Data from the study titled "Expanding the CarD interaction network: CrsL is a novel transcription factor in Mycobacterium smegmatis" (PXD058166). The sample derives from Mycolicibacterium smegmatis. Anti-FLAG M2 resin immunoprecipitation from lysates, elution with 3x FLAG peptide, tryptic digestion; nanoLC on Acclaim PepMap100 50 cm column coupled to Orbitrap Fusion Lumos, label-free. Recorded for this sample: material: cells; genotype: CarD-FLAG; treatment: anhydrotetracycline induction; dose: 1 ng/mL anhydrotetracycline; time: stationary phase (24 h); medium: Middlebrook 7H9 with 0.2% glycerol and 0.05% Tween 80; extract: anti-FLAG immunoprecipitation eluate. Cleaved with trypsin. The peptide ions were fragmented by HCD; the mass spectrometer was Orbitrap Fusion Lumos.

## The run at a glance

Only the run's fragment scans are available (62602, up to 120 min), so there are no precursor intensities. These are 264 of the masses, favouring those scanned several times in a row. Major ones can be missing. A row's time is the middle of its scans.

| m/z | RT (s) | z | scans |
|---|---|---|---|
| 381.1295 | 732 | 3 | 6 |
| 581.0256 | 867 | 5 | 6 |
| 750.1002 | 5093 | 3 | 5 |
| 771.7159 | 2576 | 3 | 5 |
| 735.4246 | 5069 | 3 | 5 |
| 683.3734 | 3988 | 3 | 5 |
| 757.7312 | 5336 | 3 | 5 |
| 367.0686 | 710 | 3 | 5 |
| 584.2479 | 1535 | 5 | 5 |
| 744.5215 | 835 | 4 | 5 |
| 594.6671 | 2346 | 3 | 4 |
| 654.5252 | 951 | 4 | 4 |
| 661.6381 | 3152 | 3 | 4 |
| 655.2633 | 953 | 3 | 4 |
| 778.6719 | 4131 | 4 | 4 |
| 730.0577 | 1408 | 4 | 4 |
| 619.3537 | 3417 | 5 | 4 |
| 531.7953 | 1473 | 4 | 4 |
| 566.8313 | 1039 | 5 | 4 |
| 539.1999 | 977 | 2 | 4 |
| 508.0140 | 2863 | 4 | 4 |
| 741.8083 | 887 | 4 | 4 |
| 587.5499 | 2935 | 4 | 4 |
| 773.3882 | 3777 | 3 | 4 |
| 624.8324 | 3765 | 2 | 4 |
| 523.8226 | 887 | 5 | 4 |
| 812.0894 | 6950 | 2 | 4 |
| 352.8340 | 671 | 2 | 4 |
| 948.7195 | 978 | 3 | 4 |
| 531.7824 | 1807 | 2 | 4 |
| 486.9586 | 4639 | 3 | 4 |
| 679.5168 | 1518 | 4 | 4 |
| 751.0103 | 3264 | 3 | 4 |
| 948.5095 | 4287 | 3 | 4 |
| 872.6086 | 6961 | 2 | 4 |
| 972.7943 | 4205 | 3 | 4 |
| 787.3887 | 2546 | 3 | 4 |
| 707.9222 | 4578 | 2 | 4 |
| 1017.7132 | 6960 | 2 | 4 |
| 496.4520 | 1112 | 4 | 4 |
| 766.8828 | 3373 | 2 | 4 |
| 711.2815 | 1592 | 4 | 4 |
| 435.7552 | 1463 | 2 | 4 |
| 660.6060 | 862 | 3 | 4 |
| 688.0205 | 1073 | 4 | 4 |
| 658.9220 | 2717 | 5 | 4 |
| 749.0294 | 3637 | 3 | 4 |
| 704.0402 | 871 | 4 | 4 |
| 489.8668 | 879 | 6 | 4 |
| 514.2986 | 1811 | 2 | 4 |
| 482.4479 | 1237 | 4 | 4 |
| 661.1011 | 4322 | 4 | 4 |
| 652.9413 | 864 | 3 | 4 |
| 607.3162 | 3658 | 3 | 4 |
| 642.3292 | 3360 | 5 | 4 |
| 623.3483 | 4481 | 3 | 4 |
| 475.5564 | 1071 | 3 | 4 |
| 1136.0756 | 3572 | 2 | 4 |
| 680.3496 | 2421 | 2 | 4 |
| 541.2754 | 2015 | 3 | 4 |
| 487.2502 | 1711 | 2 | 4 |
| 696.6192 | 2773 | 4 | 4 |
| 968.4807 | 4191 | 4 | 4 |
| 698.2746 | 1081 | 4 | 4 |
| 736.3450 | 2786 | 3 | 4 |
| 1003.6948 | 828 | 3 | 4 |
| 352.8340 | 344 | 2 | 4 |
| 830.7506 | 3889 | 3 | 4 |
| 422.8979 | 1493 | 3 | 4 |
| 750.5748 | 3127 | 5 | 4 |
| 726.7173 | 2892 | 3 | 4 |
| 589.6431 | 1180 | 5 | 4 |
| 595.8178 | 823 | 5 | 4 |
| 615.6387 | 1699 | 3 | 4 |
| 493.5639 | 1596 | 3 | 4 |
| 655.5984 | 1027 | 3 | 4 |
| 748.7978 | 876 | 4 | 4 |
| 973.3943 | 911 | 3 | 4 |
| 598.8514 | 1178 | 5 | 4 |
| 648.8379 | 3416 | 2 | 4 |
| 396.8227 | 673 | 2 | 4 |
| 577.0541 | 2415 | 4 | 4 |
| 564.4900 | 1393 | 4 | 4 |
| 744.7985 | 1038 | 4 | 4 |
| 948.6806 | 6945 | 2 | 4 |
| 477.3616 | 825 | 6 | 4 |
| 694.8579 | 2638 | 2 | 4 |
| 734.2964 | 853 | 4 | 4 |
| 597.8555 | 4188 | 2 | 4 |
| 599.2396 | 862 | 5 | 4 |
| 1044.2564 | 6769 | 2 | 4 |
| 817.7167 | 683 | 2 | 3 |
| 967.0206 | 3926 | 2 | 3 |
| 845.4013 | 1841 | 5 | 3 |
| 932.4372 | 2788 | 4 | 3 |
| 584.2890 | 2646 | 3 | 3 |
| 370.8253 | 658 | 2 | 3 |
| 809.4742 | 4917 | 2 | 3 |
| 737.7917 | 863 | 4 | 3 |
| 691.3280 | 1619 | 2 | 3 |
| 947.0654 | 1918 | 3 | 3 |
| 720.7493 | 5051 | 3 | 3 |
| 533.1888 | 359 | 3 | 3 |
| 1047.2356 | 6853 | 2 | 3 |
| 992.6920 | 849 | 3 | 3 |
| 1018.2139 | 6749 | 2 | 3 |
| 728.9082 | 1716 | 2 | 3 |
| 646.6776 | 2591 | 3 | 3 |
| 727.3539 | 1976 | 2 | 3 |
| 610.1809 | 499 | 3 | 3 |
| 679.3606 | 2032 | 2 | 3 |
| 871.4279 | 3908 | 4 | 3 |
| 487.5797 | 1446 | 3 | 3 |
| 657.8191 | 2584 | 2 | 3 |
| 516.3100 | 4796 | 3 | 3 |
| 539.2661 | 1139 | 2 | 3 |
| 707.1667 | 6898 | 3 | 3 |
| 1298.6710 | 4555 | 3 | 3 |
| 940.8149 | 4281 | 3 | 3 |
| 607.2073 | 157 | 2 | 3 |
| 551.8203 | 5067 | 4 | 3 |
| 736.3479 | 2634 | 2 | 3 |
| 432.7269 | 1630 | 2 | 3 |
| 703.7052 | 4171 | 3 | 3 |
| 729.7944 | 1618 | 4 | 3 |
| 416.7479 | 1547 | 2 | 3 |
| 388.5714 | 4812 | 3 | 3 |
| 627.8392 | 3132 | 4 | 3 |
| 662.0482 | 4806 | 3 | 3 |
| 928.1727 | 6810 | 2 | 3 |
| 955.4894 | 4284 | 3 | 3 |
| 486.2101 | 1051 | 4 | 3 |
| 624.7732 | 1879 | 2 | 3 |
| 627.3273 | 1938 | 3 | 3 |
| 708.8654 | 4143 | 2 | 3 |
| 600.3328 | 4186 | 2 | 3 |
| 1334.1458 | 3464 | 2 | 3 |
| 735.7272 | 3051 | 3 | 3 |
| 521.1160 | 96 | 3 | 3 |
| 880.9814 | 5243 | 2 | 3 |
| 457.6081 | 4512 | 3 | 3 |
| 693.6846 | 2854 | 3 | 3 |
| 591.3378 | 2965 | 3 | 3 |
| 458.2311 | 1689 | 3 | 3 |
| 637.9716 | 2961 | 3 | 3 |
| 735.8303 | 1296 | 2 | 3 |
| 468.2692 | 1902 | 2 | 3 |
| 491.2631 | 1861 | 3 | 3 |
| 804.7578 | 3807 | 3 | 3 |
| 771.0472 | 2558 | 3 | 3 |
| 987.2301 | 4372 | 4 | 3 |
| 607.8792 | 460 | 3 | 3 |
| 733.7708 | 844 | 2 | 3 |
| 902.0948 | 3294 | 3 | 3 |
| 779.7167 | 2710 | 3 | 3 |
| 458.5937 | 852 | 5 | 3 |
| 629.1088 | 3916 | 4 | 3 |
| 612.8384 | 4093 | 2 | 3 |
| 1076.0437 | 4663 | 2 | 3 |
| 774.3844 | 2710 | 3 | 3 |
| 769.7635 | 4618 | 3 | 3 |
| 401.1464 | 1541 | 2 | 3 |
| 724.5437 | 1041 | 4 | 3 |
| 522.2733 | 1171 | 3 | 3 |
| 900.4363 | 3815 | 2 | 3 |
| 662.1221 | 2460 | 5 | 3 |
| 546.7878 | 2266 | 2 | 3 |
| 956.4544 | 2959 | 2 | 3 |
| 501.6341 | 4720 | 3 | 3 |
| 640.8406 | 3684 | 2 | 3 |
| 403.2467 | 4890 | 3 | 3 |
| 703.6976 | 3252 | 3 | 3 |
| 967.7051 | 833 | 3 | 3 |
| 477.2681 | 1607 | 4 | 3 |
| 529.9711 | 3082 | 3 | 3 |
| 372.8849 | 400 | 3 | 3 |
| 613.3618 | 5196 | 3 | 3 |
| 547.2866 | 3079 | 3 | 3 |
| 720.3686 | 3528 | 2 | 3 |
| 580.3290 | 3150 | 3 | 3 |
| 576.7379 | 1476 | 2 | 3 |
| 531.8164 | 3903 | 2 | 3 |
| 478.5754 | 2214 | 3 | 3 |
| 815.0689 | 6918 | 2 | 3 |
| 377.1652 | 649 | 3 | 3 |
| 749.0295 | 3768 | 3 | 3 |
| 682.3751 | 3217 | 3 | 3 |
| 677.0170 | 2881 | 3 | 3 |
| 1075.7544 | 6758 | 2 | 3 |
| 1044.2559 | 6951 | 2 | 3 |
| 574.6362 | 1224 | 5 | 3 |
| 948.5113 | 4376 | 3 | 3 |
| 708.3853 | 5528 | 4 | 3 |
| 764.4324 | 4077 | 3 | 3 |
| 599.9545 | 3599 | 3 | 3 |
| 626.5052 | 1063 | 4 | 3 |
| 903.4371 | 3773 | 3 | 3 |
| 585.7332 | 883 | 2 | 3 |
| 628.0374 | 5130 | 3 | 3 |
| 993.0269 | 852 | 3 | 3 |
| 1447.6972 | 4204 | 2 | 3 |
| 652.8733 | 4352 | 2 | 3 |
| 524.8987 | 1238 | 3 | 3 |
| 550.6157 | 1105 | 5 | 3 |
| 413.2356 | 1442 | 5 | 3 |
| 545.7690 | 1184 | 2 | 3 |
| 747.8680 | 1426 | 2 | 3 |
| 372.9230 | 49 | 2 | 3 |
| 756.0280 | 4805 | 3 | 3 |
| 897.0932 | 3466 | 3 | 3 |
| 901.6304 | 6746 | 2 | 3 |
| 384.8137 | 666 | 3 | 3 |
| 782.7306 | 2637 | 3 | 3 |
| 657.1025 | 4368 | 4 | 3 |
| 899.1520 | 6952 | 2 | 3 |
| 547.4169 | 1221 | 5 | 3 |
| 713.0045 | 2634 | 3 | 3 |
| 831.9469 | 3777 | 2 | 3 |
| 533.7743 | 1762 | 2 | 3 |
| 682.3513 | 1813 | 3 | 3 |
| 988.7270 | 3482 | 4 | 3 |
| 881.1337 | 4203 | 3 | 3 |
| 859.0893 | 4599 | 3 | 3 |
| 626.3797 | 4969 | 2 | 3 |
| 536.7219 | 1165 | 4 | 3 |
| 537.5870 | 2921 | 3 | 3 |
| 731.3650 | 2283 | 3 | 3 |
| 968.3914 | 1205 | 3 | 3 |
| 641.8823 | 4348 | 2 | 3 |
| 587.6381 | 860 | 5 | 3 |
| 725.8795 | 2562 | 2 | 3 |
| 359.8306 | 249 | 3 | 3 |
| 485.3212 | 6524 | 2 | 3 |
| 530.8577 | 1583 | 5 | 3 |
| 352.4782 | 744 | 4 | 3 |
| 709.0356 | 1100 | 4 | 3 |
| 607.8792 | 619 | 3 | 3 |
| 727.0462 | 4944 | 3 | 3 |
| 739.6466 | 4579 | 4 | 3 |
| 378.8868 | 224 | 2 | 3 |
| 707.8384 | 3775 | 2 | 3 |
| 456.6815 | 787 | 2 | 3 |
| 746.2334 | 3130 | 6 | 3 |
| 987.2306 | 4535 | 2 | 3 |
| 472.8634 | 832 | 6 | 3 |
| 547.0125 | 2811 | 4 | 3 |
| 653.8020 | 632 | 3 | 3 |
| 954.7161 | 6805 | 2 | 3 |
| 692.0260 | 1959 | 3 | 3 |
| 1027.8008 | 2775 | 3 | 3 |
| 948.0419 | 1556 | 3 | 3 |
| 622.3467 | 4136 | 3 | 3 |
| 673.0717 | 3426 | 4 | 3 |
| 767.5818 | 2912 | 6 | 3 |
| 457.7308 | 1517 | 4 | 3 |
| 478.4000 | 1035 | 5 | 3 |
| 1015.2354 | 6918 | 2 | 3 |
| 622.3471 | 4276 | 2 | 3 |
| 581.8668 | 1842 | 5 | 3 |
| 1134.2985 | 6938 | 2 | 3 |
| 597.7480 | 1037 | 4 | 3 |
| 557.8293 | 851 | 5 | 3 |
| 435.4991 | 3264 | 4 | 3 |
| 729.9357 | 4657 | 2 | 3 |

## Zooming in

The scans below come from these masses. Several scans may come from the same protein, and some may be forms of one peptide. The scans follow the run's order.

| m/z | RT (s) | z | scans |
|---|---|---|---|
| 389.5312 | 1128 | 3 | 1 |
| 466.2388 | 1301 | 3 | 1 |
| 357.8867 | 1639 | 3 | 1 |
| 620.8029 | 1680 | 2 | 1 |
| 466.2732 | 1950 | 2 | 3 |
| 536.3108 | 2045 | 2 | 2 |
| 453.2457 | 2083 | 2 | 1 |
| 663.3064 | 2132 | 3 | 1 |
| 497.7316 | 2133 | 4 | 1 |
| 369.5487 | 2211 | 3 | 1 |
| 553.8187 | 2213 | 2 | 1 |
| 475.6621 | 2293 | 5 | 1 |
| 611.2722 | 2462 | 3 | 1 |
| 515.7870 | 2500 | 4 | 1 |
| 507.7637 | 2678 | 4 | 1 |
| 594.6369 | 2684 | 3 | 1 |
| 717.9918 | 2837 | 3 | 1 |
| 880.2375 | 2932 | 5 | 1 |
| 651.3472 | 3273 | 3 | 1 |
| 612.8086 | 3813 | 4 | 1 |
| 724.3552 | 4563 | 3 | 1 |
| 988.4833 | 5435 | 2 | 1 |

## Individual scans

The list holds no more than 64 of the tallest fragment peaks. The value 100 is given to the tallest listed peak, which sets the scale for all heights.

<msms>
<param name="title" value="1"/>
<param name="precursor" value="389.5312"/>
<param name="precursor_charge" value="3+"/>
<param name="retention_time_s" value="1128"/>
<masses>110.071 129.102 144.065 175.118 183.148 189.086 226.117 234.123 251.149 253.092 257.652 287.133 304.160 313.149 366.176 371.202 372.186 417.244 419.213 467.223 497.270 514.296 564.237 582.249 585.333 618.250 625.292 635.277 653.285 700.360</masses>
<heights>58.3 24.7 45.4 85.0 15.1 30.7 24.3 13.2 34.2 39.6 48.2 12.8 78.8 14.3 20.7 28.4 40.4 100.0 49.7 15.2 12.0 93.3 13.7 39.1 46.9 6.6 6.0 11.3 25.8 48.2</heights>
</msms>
Fragment annotation:
417.244: y3
514.296: y4
175.118: y1
304.160: y2
110.071: immonium H
419.213: y7++
700.360: y6
257.652: y4++
585.333: y5
253.092: int(HD)
582.249: b5
251.149: int(LH)
189.086: a2
653.285: b6
366.176: int(LHD)
467.223: b4
564.237: b5-H2O
287.133: y2-NH3
497.270: y4-NH3
635.277: b6-H2O
625.292: a6
Interpretation: DTLHDAPIER
Reliability: 99%
Source protein: Rmt4 (rmt4, Q2YHI1)

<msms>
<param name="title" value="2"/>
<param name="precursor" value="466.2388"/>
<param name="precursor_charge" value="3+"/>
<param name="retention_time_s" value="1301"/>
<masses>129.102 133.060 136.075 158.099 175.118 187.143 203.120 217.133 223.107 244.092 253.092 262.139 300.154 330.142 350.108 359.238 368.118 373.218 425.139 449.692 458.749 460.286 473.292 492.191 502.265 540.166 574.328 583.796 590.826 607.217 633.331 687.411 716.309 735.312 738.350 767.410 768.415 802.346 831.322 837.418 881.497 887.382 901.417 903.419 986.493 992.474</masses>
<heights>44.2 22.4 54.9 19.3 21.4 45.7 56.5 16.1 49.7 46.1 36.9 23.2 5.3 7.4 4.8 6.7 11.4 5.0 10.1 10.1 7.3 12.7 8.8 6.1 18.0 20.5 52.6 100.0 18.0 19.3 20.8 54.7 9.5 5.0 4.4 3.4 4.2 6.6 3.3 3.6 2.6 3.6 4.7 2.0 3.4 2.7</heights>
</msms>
Fragment annotation:
583.796: y10++
203.120: a2
136.075: immonium Y
175.118: y1
633.331: y11++
502.265: y9++
473.292: y4
458.749: y8++
300.154: int(LDA)
986.493: y9-NH3
Interpretation: MVYSTNLDAARR
Reliability: 99%
Source protein: Trehalose monomycolate transport factor A (ttfA, A0QQF4)

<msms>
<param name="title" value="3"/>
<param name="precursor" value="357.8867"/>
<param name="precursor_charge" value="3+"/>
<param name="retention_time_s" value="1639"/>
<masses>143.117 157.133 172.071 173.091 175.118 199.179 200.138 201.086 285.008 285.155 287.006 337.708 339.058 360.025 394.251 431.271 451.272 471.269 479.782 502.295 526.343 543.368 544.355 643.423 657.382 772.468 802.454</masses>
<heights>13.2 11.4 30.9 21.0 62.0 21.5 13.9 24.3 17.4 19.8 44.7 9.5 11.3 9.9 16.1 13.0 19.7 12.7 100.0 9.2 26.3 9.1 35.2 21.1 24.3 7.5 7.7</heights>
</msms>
Fragment annotation:
479.782: y8++
175.118: y1
172.071: int(GN)
526.343: y4-NH3
657.382: y5-NH3
285.155: b3
451.272: y7++
394.251: y6++
143.117: a2
471.269: y8-NH3++
337.708: y5++
543.368: y4
Interpretation: IGNLMLVRR
Reliability: 99%
Source protein: Rmt4 (rmt4, Q2YHI1)

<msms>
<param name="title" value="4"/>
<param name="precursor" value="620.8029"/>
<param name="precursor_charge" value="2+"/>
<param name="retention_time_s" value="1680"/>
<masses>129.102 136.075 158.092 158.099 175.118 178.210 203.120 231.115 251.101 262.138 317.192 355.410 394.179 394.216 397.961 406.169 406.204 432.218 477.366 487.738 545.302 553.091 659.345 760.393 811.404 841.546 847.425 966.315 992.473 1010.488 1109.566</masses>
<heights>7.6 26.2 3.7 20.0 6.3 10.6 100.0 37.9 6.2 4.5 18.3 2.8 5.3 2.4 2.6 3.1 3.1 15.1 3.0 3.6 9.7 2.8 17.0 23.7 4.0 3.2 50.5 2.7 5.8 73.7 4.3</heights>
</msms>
Fragment annotation:
203.120: a2
1010.488: y9
847.425: y8
231.115: b2
136.075: immonium Y
760.393: y7
317.192: y3
659.345: y6
432.218: y4
545.302: y5
175.118: y1
251.101: int(YS)
992.473: y9-H2O
394.179: b3
158.092: y1-NH3
Interpretation: MVYSTNLDAAR
Reliability: 99%
Source protein: Trehalose monomycolate transport factor A (ttfA, A0QQF4)

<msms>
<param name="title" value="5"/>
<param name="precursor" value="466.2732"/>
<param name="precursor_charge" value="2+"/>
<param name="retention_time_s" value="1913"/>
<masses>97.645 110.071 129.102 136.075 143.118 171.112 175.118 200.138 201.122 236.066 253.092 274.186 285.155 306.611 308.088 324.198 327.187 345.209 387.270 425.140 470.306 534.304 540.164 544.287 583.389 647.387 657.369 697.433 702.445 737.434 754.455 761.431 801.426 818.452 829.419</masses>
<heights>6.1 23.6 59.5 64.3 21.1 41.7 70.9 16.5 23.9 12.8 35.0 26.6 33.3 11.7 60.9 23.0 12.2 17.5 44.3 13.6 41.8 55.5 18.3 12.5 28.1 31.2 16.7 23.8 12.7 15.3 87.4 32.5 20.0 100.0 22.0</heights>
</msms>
Relative to scan 3, this peptide measures about 140.11 Da lighter. The peaks in common include that scan's b3 and y1. Shifted by that mass, divided by the ion's charge: scan 3's y6++ to 324.198 (y5++ here).
Fragment annotation:
818.452: y7
754.455: y7-CH4SO
175.118: y1
534.304: y4
387.270: y3
470.306: y4-CH4SO
171.112: b2
285.155: b3
761.431: y6
647.387: y5
583.389: y5-CH4SO
274.186: y2
697.433: y6-CH4SO
324.198: y5++
143.118: a2
801.426: y7-NH3
Interpretation: IGNLM[Oxidation]LVR
Reliability: 99%
Source protein: Rmt4 (rmt4, Q2YHI1)

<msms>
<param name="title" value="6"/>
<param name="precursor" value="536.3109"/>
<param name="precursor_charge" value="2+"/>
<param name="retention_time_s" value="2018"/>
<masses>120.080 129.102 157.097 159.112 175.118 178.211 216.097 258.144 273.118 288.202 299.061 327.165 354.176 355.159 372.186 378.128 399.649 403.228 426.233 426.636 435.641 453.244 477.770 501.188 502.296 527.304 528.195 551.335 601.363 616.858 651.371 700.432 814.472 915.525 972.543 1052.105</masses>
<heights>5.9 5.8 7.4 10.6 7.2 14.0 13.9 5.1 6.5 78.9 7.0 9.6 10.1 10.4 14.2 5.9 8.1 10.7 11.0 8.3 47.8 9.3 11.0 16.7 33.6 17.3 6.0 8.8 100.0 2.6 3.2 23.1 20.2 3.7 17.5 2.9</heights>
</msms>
Fragment annotation:
601.363: y5
288.202: y2
502.296: y4
700.432: y6
814.472: y7
972.543: y9
527.304: parent-H2O++
372.186: b4
216.097: int(TN)
477.770: y9-H2O++
403.228: y3
355.159: b4-NH3
354.176: b4-H2O
453.244: b5-H2O
157.097: b2
175.118: y1
273.118: int(GTN)
129.102: a2
258.144: b3
915.525: y8
Interpretation: VGTNVVVDLR
Reliability: 99%
Source protein: Trehalose monomycolate transport factor A (ttfA, A0QQF4)

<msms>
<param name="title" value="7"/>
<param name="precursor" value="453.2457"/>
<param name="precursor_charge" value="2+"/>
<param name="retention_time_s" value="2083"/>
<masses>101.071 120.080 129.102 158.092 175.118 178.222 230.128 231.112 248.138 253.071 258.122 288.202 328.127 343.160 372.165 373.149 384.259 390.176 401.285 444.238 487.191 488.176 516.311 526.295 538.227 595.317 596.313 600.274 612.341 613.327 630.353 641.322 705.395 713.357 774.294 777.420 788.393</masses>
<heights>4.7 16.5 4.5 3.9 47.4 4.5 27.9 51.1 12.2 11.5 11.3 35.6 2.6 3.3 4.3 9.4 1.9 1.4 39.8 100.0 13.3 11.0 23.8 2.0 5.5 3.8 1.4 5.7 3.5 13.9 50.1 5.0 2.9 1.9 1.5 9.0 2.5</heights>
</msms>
Fragment annotation:
444.238: parent-H2O++
630.353: y5
175.118: y1
401.285: y3
288.202: y2
516.311: y4
120.080: immonium F
613.327: y5-NH3
487.191: b4-H2O
248.138: a2
258.122: b2-H2O
488.176: b4-NH3
373.149: b3-NH3
777.420: y6
600.274: b5-H2O
101.071: a1
372.165: b3-H2O
158.092: y1-NH3
612.341: y5-H2O
343.160: int(NDL)
713.357: b6-H2O
384.259: y3-NH3
390.176: b3
Interpretation: QFNDLLR
Reliability: 99%
Source protein: Trehalose monomycolate transport factor A (ttfA, A0QQF4)

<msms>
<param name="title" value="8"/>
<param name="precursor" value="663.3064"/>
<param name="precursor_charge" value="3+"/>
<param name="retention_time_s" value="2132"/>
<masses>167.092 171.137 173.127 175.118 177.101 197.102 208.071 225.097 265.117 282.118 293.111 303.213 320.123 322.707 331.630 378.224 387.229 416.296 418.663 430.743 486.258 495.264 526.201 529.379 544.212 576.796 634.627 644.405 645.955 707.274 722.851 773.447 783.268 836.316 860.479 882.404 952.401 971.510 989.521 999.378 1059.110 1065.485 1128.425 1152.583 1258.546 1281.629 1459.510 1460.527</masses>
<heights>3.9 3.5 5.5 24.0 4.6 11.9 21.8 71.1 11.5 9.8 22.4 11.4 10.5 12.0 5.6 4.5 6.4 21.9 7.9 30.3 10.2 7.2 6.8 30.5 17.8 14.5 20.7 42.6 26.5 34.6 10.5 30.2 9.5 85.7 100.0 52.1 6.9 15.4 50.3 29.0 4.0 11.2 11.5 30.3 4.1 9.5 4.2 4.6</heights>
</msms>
Fragment annotation:
860.479: y7
836.316: b7
225.097: b2
882.404: y14++
989.521: y8
644.405: y5
707.274: b6
529.379: y4
1152.583: y9
430.743: y7++
773.447: y6
999.378: b8
175.118: y1
293.111: int(YE)
416.296: y3
544.212: b5
971.510: y8-H2O
576.796: y9++
322.707: y5++
197.102: a2
265.117: int(YE-CO)
1128.425: b9
303.213: y2
320.123: int(GFD)
722.851: y11++
486.258: y8-H2O++
282.118: b3
1281.629: y10
418.663: b7++
495.264: y8++
526.201: b5-H2O
387.229: y6++
378.224: y6-H2O++
1459.510: b12
Interpretation: SHGFDYEYESEDLLKR
Reliability: 99%
Source protein: Trehalose monomycolate transport factor A (ttfA, A0QQF4)

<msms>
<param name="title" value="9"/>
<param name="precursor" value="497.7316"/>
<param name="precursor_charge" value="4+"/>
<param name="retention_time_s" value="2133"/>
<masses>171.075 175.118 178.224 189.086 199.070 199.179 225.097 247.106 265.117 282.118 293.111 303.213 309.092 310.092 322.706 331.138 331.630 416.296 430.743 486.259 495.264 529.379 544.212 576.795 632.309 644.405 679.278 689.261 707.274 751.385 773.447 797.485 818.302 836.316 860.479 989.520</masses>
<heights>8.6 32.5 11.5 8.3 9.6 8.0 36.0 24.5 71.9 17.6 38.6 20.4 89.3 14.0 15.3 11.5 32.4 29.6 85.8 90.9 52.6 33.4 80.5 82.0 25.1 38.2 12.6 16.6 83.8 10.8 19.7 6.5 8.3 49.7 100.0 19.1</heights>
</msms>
The same neutral mass as scan 8, in a different charge state and at about the same time. The peaks in common include scan 8's y5, y5++, y6, y7, y7++, y8, y8++ and y9++.
Fragment annotation:
860.479: y7
486.259: y8-H2O++
430.743: y7++
707.274: b6
576.795: y9++
544.212: b5
265.117: int(YE-CO)
495.264: y8++
836.316: b7
293.111: int(YE)
644.405: y5
225.097: b2
529.379: y4
175.118: y1
416.296: y3
632.309: y10-H2O++
303.213: y2
773.447: y6
989.520: y8
282.118: b3
689.261: b6-H2O
322.706: y5++
679.278: a6
818.302: b7-H2O
Interpretation: SHGFDYEYESEDLLKR
Reliability: 99%
Source protein: Trehalose monomycolate transport factor A (ttfA, A0QQF4)

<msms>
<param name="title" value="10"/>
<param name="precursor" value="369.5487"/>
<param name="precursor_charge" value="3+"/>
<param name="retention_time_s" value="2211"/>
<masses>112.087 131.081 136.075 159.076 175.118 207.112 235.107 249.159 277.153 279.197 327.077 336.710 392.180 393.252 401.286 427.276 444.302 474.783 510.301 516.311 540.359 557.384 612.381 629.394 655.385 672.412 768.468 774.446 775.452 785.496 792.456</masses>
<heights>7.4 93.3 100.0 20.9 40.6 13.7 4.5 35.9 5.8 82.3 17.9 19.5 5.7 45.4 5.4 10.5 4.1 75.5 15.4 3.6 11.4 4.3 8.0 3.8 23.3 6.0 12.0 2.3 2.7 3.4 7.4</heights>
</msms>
Fragment annotation:
136.075: immonium Y
131.081: a2
279.197: y4++
474.783: y7++
393.252: y6++
175.118: y1
249.159: int(YL-CO)
655.385: y5-NH3
159.076: b2
336.710: y5++
510.301: y8++
207.112: int(AY-CO)
768.468: y6-NH3
540.359: y4-NH3
427.276: y3-NH3
112.087: immonium R-NH3
672.412: y5
277.153: int(YL)
392.180: int(YLD)
235.107: int(AY)
557.384: y4
444.302: y3
785.496: y6
Interpretation: SAYLDLLRR
Reliability: 99%
Source protein: Rmt4 (rmt4, Q2YHI1)

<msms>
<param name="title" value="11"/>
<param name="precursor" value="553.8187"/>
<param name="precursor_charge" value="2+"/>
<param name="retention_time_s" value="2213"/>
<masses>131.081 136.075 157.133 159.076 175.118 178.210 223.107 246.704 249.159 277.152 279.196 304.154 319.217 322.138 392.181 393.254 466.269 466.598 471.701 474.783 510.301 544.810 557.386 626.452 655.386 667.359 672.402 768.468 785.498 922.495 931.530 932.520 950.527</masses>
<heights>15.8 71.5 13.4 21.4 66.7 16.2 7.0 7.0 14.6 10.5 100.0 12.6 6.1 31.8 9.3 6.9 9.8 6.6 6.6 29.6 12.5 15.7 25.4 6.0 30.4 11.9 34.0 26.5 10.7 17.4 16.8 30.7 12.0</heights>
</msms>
Same neutral mass as scan 10, at another charge and at about the same time. Shared peaks include that scan's b2, y1, y4, y4++, y6, y6++, y7++ and y8++.
Fragment annotation:
279.196: y4++
136.075: immonium Y
175.118: y1
322.138: b3
932.520: b8
655.386: y5-NH3
474.783: y7++
768.468: y6-NH3
557.386: y4
159.076: b2
931.530: y7-NH3
131.081: a2
544.810: parent-H2O++
249.159: int(YL-CO)
510.301: y8++
785.498: y6
277.152: int(YL)
466.269: y7-NH3++
392.181: int(YLD)
393.254: y6++
Interpretation: SAYLDLLRR
Reliability: 99%
Source protein: Rmt4 (rmt4, Q2YHI1)

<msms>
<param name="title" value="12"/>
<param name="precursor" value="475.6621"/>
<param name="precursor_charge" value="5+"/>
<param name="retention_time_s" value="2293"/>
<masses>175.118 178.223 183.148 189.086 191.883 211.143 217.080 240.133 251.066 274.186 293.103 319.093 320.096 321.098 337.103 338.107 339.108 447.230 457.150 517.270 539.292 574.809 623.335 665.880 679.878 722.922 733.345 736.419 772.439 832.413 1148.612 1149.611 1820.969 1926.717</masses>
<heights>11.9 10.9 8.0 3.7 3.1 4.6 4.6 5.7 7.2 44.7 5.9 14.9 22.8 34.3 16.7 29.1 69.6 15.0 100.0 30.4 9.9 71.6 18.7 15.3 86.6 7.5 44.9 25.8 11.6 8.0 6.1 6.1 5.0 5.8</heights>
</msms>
Fragment annotation:
679.878: b13++
574.809: b11++
733.345: y6
274.186: y2
517.270: y4
736.419: b14++
623.335: b12++
447.230: b8++
175.118: y1
539.292: b10++
832.413: y7
183.148: int(PI-CO)
1149.611: b11 isotope
1148.612: b11
240.133: int(AAP)
211.143: int(PI)
217.080: int(SE)
189.086: int(SE-CO)
Interpretation: ADKGDRLHLAAPILAVSEQDVR
Reliability: 99%
Source protein: Rmt4 (rmt4, Q2YHI1)

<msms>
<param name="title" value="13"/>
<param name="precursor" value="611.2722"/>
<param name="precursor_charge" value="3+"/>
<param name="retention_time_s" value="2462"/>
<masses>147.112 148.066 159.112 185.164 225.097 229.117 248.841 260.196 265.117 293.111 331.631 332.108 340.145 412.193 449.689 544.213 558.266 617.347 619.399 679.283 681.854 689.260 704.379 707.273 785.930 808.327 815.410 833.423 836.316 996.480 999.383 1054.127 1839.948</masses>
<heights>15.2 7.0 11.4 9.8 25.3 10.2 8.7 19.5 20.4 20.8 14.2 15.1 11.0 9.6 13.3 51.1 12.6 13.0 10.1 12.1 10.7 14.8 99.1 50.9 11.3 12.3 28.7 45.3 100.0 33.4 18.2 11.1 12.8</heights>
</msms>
Against scan 9, this peptide measures about 156.10 Da lighter. Recurring here: scan 9's b2, b5, b6 and b7. Moved by the same mass: that scan's y2 to 147.112 (y1 here), y3 to 260.196 (y2 here), y6 to 617.347 (y5 here), y7 to 704.379 (y6 here), y8 to 833.423 (y7 here).
Fragment annotation:
836.316: b7
704.379: y6
544.213: b5
707.273: b6
833.423: y7
996.480: y8
815.410: y7-H2O
225.097: b2
293.111: int(YE)
265.117: int(YE-CO)
260.196: y2
999.383: b8
147.112: y1
332.108: int(SED)
689.260: b6-H2O
617.347: y5
808.327: a7
679.283: a6
229.117: int(DL)
Interpretation: SHGFDYEYESEDLLK
Reliability: 99%
Source protein: Trehalose monomycolate transport factor A (ttfA, A0QQF4)

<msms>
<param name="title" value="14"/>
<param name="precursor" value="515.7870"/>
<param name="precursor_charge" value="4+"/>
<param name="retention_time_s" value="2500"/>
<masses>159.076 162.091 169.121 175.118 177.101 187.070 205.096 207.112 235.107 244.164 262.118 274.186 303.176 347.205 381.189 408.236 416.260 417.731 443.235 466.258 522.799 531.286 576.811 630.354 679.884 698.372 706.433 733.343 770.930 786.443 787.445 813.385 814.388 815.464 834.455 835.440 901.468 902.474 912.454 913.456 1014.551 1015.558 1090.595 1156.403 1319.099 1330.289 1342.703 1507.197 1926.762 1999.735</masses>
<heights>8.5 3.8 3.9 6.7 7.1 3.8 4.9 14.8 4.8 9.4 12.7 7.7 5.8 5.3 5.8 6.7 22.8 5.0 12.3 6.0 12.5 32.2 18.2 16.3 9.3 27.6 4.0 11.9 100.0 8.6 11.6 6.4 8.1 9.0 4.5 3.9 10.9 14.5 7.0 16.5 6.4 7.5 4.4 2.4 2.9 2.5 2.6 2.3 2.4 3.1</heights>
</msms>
Relative to scan 12, this peptide measures about 314.16 Da lighter. Recurring here: that scan's y1, y2 and y6. Moved by the same mass, divided by the ion's charge: that scan's b11 to 834.455 (b8 here), b11++ to 417.731 (b8++ here), b12++ to 466.258 (b9++ here), b13++ to 522.799 (b10++ here).
Fragment annotation:
522.799: b10++
733.343: y6
274.186: y2
175.118: y1
466.258: b9++
417.731: b8++
834.455: b8
Interpretation: GDRLHLAAPILAVSEQDVR
Reliability: 90%
Source protein: Rmt4 (rmt4, Q2YHI1)
Probable second peptide in the scan: FSGVHLDGVVDLQR/3 at m/z 514.61, with b2 235.107, y2 303.176, y3 416.260, y4 531.286, y5 630.354, y7 786.443, b8 813.385, y8 901.468, b9 912.454, y9 1014.551

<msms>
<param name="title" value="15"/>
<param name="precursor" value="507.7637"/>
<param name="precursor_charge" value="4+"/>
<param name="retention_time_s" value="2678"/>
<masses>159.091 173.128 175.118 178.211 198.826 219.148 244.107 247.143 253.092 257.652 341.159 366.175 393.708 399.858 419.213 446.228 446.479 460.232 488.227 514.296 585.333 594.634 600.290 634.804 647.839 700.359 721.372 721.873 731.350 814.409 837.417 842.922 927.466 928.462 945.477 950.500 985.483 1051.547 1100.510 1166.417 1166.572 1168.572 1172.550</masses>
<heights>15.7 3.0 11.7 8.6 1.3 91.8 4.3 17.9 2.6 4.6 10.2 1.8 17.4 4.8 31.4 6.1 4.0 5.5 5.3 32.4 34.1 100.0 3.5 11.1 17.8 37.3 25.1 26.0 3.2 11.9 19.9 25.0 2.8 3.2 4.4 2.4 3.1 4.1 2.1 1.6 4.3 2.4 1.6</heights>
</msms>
Compared with scan 1, the neutral mass is about 861.45 Da heavier. The peaks in common include that scan's y1, y4, y4++, y5, y6 and y7++.
Fragment annotation:
594.634: y15+++
219.148: a2
700.359: y6
585.333: y5
514.296: y4
419.213: y7++
721.873: y12++ isotope
721.372: y12++
842.922: y14++
837.417: y7
247.143: b2
647.839: y11++
159.091: immonium W
814.409: y13++
175.118: y1
341.159: int(PGW)
446.228: y15++++
488.227: int(PGWF)
257.652: y4++
244.107: int(GW)
1166.572: y10
1051.547: y9
446.479: y15++++ isotope
731.350: int(PGWFKD)
927.466: b16++
253.092: int(HD)
950.500: y8
366.175: int(LHD)
Interpretation: FVPGWFKDTLHDAPIER
Reliability: 99%
Source protein: Rmt4 (rmt4, Q2YHI1)

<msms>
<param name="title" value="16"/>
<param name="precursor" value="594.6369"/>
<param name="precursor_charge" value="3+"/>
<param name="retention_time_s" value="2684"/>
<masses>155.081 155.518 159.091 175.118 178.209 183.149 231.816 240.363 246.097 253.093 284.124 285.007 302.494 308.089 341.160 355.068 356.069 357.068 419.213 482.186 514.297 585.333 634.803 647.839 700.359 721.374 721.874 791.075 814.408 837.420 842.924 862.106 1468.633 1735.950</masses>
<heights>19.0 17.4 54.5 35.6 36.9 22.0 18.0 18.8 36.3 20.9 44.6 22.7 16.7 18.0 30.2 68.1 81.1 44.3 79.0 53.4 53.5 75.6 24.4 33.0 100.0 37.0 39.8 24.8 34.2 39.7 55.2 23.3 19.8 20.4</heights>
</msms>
Against scan 15, the neutral mass is about 246.14 Da lighter. Shared peaks include scan 15's y5, y6, y7, y7++, y11++, y12++, y13++ and y14++.
Fragment annotation:
700.359: y6
419.213: y7++
585.333: y5
842.924: y14++
159.091: immonium W
514.297: y4
284.124: int(DAP)
721.874: y12++ isotope
837.420: y7
721.374: y12++
175.118: y1
814.408: y13++
647.839: y11++
341.160: b3
634.803: b11++
253.093: int(HD)
155.081: b2
Interpretation: PGWFKDTLHDAPIER
Reliability: 99%
Source protein: Rmt4 (rmt4, Q2YHI1)

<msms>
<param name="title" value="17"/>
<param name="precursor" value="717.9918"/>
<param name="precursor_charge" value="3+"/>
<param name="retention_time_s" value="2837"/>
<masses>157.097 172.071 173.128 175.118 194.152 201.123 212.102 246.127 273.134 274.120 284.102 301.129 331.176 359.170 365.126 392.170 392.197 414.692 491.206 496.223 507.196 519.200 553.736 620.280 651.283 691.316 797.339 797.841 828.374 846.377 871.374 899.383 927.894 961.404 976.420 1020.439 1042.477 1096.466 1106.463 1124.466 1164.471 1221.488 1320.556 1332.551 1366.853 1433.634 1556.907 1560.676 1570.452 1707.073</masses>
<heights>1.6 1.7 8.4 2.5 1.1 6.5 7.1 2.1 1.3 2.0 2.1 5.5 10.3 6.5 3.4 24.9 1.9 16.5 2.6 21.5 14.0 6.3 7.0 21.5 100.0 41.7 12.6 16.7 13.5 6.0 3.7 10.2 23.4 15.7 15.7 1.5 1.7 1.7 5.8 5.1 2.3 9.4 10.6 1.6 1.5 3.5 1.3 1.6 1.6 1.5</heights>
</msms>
Fragment annotation:
651.283: y17+++
691.316: y6
392.170: y3
927.894: y16++
496.223: y8++
620.280: y5
797.841: y13++ isotope
414.692: y7++
976.420: y17++
507.196: y4
828.374: y7
797.339: y13++
1320.556: y11
899.383: y15++
1221.488: y10
173.128: a2
212.102: int(PGG)
553.736: y9++
359.170: int(PGGF)
201.123: b2
519.200: int(PGGFC[Carbamidomethyl])
1106.463: y9
301.129: int(YH)
1433.634: y12
365.126: int(GFC[Carbamidomethyl])
175.118: y1
246.127: int(C[Carbamidomethyl]I-CO)
274.120: int(C[Carbamidomethyl]I)
273.134: int(YH-CO)
Interpretation: LSPGGFC[Carbamidomethyl]IVDDYHAIDGC[Carbamidomethyl]R
Reliability: 99%
Source protein: Rmt4 (rmt4, Q2YHI1)

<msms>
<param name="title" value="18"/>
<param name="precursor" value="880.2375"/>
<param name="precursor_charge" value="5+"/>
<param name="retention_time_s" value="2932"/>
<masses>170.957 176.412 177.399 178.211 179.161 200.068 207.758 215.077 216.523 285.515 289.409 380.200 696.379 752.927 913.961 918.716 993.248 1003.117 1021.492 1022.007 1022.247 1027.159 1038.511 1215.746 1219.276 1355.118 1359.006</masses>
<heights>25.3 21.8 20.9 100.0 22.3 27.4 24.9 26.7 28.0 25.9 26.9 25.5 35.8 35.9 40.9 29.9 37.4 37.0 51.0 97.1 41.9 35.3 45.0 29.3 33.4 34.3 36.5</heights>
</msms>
Fragment annotation: none made
Interpretation: unknown

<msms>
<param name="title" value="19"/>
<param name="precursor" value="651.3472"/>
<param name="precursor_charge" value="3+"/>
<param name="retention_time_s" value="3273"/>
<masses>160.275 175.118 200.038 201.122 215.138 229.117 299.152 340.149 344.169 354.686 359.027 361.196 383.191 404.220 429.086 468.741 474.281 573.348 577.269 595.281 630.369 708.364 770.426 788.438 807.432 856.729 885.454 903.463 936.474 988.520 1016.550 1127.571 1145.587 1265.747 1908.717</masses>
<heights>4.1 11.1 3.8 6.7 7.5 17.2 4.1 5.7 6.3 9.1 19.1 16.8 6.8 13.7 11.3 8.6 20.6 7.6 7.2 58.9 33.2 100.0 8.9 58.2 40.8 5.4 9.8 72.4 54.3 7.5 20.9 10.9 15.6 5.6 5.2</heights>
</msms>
Fragment annotation:
708.364: b7
903.463: y8
595.281: b6
788.438: y7
936.474: b9
807.432: b8
630.369: y5
1016.550: y9
474.281: y3
229.117: int(VE)
361.196: y2
1145.587: y10
404.220: b8++
175.118: y1
1127.571: y10-H2O
885.454: y8-H2O
354.686: b7++
770.426: y7-H2O
468.741: b9++
573.348: y4
577.269: b6-H2O
201.122: int(IS)
344.169: y2-NH3
Interpretation: HGISAEIVEIDGTGVLWR
Reliability: 99%
Source protein: Rmt4 (rmt4, Q2YHI1)

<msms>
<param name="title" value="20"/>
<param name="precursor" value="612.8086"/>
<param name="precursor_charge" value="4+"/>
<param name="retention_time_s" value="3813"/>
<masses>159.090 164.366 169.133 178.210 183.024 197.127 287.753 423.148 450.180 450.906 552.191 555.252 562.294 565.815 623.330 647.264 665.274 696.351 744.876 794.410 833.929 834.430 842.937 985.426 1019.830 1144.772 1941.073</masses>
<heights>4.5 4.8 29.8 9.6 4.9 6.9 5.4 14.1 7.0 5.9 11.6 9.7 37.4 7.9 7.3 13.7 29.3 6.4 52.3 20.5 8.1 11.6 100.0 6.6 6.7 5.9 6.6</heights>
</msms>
Fragment annotation:
842.937: y13++
744.876: y11++
562.294: y13+++
169.133: int(VP-CO)
665.274: b6
794.410: y12++
423.148: b4
647.264: b6-H2O
834.430: y13-NH3++
552.191: b5
555.252: int(PVGWD)
833.929: y13-H2O++
565.815: y8++
623.330: y9++
197.127: int(VP)
159.090: immonium W
Interpretation: YGSDELVPVGWDWFHRPLFK
Reliability: 90%
Source protein: Rmt4 (rmt4, Q2YHI1)

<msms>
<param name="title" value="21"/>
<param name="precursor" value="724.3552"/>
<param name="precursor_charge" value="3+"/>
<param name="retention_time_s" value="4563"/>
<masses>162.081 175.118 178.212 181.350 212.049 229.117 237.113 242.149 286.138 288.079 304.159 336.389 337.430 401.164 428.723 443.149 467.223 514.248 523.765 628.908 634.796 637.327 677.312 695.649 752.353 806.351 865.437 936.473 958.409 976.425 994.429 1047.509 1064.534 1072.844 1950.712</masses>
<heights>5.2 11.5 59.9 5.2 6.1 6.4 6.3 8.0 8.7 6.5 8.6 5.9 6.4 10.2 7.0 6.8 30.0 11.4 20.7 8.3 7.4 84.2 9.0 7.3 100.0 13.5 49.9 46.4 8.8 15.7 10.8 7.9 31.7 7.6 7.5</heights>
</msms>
Fragment annotation:
752.353: y6
637.327: y5
865.437: y7
936.473: y8
1064.534: y9
467.223: y3
523.765: y9-H2O++
976.425: b9-H2O
806.351: b7
175.118: y1
514.248: b5
994.429: b9
401.164: b4
677.312: b6
286.138: b3
304.159: y2
242.149: int(IQ)
1047.509: y9-NH3
288.079: int(DGD)
229.117: b2
Interpretation: LDGDLYESTIQALDGLYER
Reliability: 99%
Source protein: Rmt4 (rmt4, Q2YHI1)

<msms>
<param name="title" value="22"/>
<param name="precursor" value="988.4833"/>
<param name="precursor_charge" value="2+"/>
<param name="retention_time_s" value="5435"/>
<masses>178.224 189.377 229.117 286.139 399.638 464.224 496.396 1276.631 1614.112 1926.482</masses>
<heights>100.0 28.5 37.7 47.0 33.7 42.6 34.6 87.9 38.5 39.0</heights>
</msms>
Fragment annotation:
1276.631: y12
286.139: b3
464.224: y4
229.117: b2
Interpretation: DLGLDWPADALTMIGMTR
Reliability: 60%
Source protein: Rmt4 (rmt4, Q2YHI1), if the peptide is right

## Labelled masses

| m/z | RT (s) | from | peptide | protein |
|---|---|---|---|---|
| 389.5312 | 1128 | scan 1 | DTLHDAPIER | rmt4 |
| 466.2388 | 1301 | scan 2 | MVYSTNLDAARR | ttfA |
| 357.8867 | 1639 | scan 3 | IGNLMLVRR | rmt4 |
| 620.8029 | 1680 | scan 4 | MVYSTNLDAAR | ttfA |
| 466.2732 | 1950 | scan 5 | IGNLM[Oxidation]LVR | rmt4 |
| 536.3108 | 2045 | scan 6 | VGTNVVVDLR | ttfA |
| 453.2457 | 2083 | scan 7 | QFNDLLR | ttfA |
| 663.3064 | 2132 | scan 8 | SHGFDYEYESEDLLKR | ttfA |
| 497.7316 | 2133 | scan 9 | SHGFDYEYESEDLLKR | ttfA |
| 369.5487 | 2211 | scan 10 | SAYLDLLRR | rmt4 |
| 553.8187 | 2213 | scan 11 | SAYLDLLRR | rmt4 |
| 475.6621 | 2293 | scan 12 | ADKGDRLHLAAPILAVSEQDVR | rmt4 |
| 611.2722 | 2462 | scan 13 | SHGFDYEYESEDLLK | ttfA |
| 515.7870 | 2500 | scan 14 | GDRLHLAAPILAVSEQDVR | rmt4 |
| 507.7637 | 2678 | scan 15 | FVPGWFKDTLHDAPIER | rmt4 |
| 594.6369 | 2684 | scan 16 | PGWFKDTLHDAPIER | rmt4 |
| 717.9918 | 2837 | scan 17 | LSPGGFC[Carbamidomethyl]IVDDYHAIDGC[Carbamidomethyl]R | rmt4 |
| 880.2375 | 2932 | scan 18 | unknown | - |
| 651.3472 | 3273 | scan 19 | HGISAEIVEIDGTGVLWR | rmt4 |
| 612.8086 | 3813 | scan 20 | YGSDELVPVGWDWFHRPLFK | rmt4 |
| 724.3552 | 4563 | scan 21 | LDGDLYESTIQALDGLYER | rmt4 |
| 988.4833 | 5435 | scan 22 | DLGLDWPADALTMIGMTR (uncertain) | rmt4, if the peptide is right |

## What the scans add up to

- Scans 1, 3, 5, 10, 11, 12, 14, 15, 16, 17, 19, 20 and 21: 12 peptides of Rmt4 (rmt4, Q2YHI1). These scans cover residues 8-16, 21-49, 142-163, 178-194, 200-237 and 247-264 of its 266 residues. Scan 22 may belong here too.
- Scans 2, 4, 6, 7, 8, 9 and 13: 6 peptides of Trehalose monomycolate transport factor A (ttfA, A0QQF4). These scans cover residues 40-55, 100-109, 131-142 and 191-197 of its 278 residues.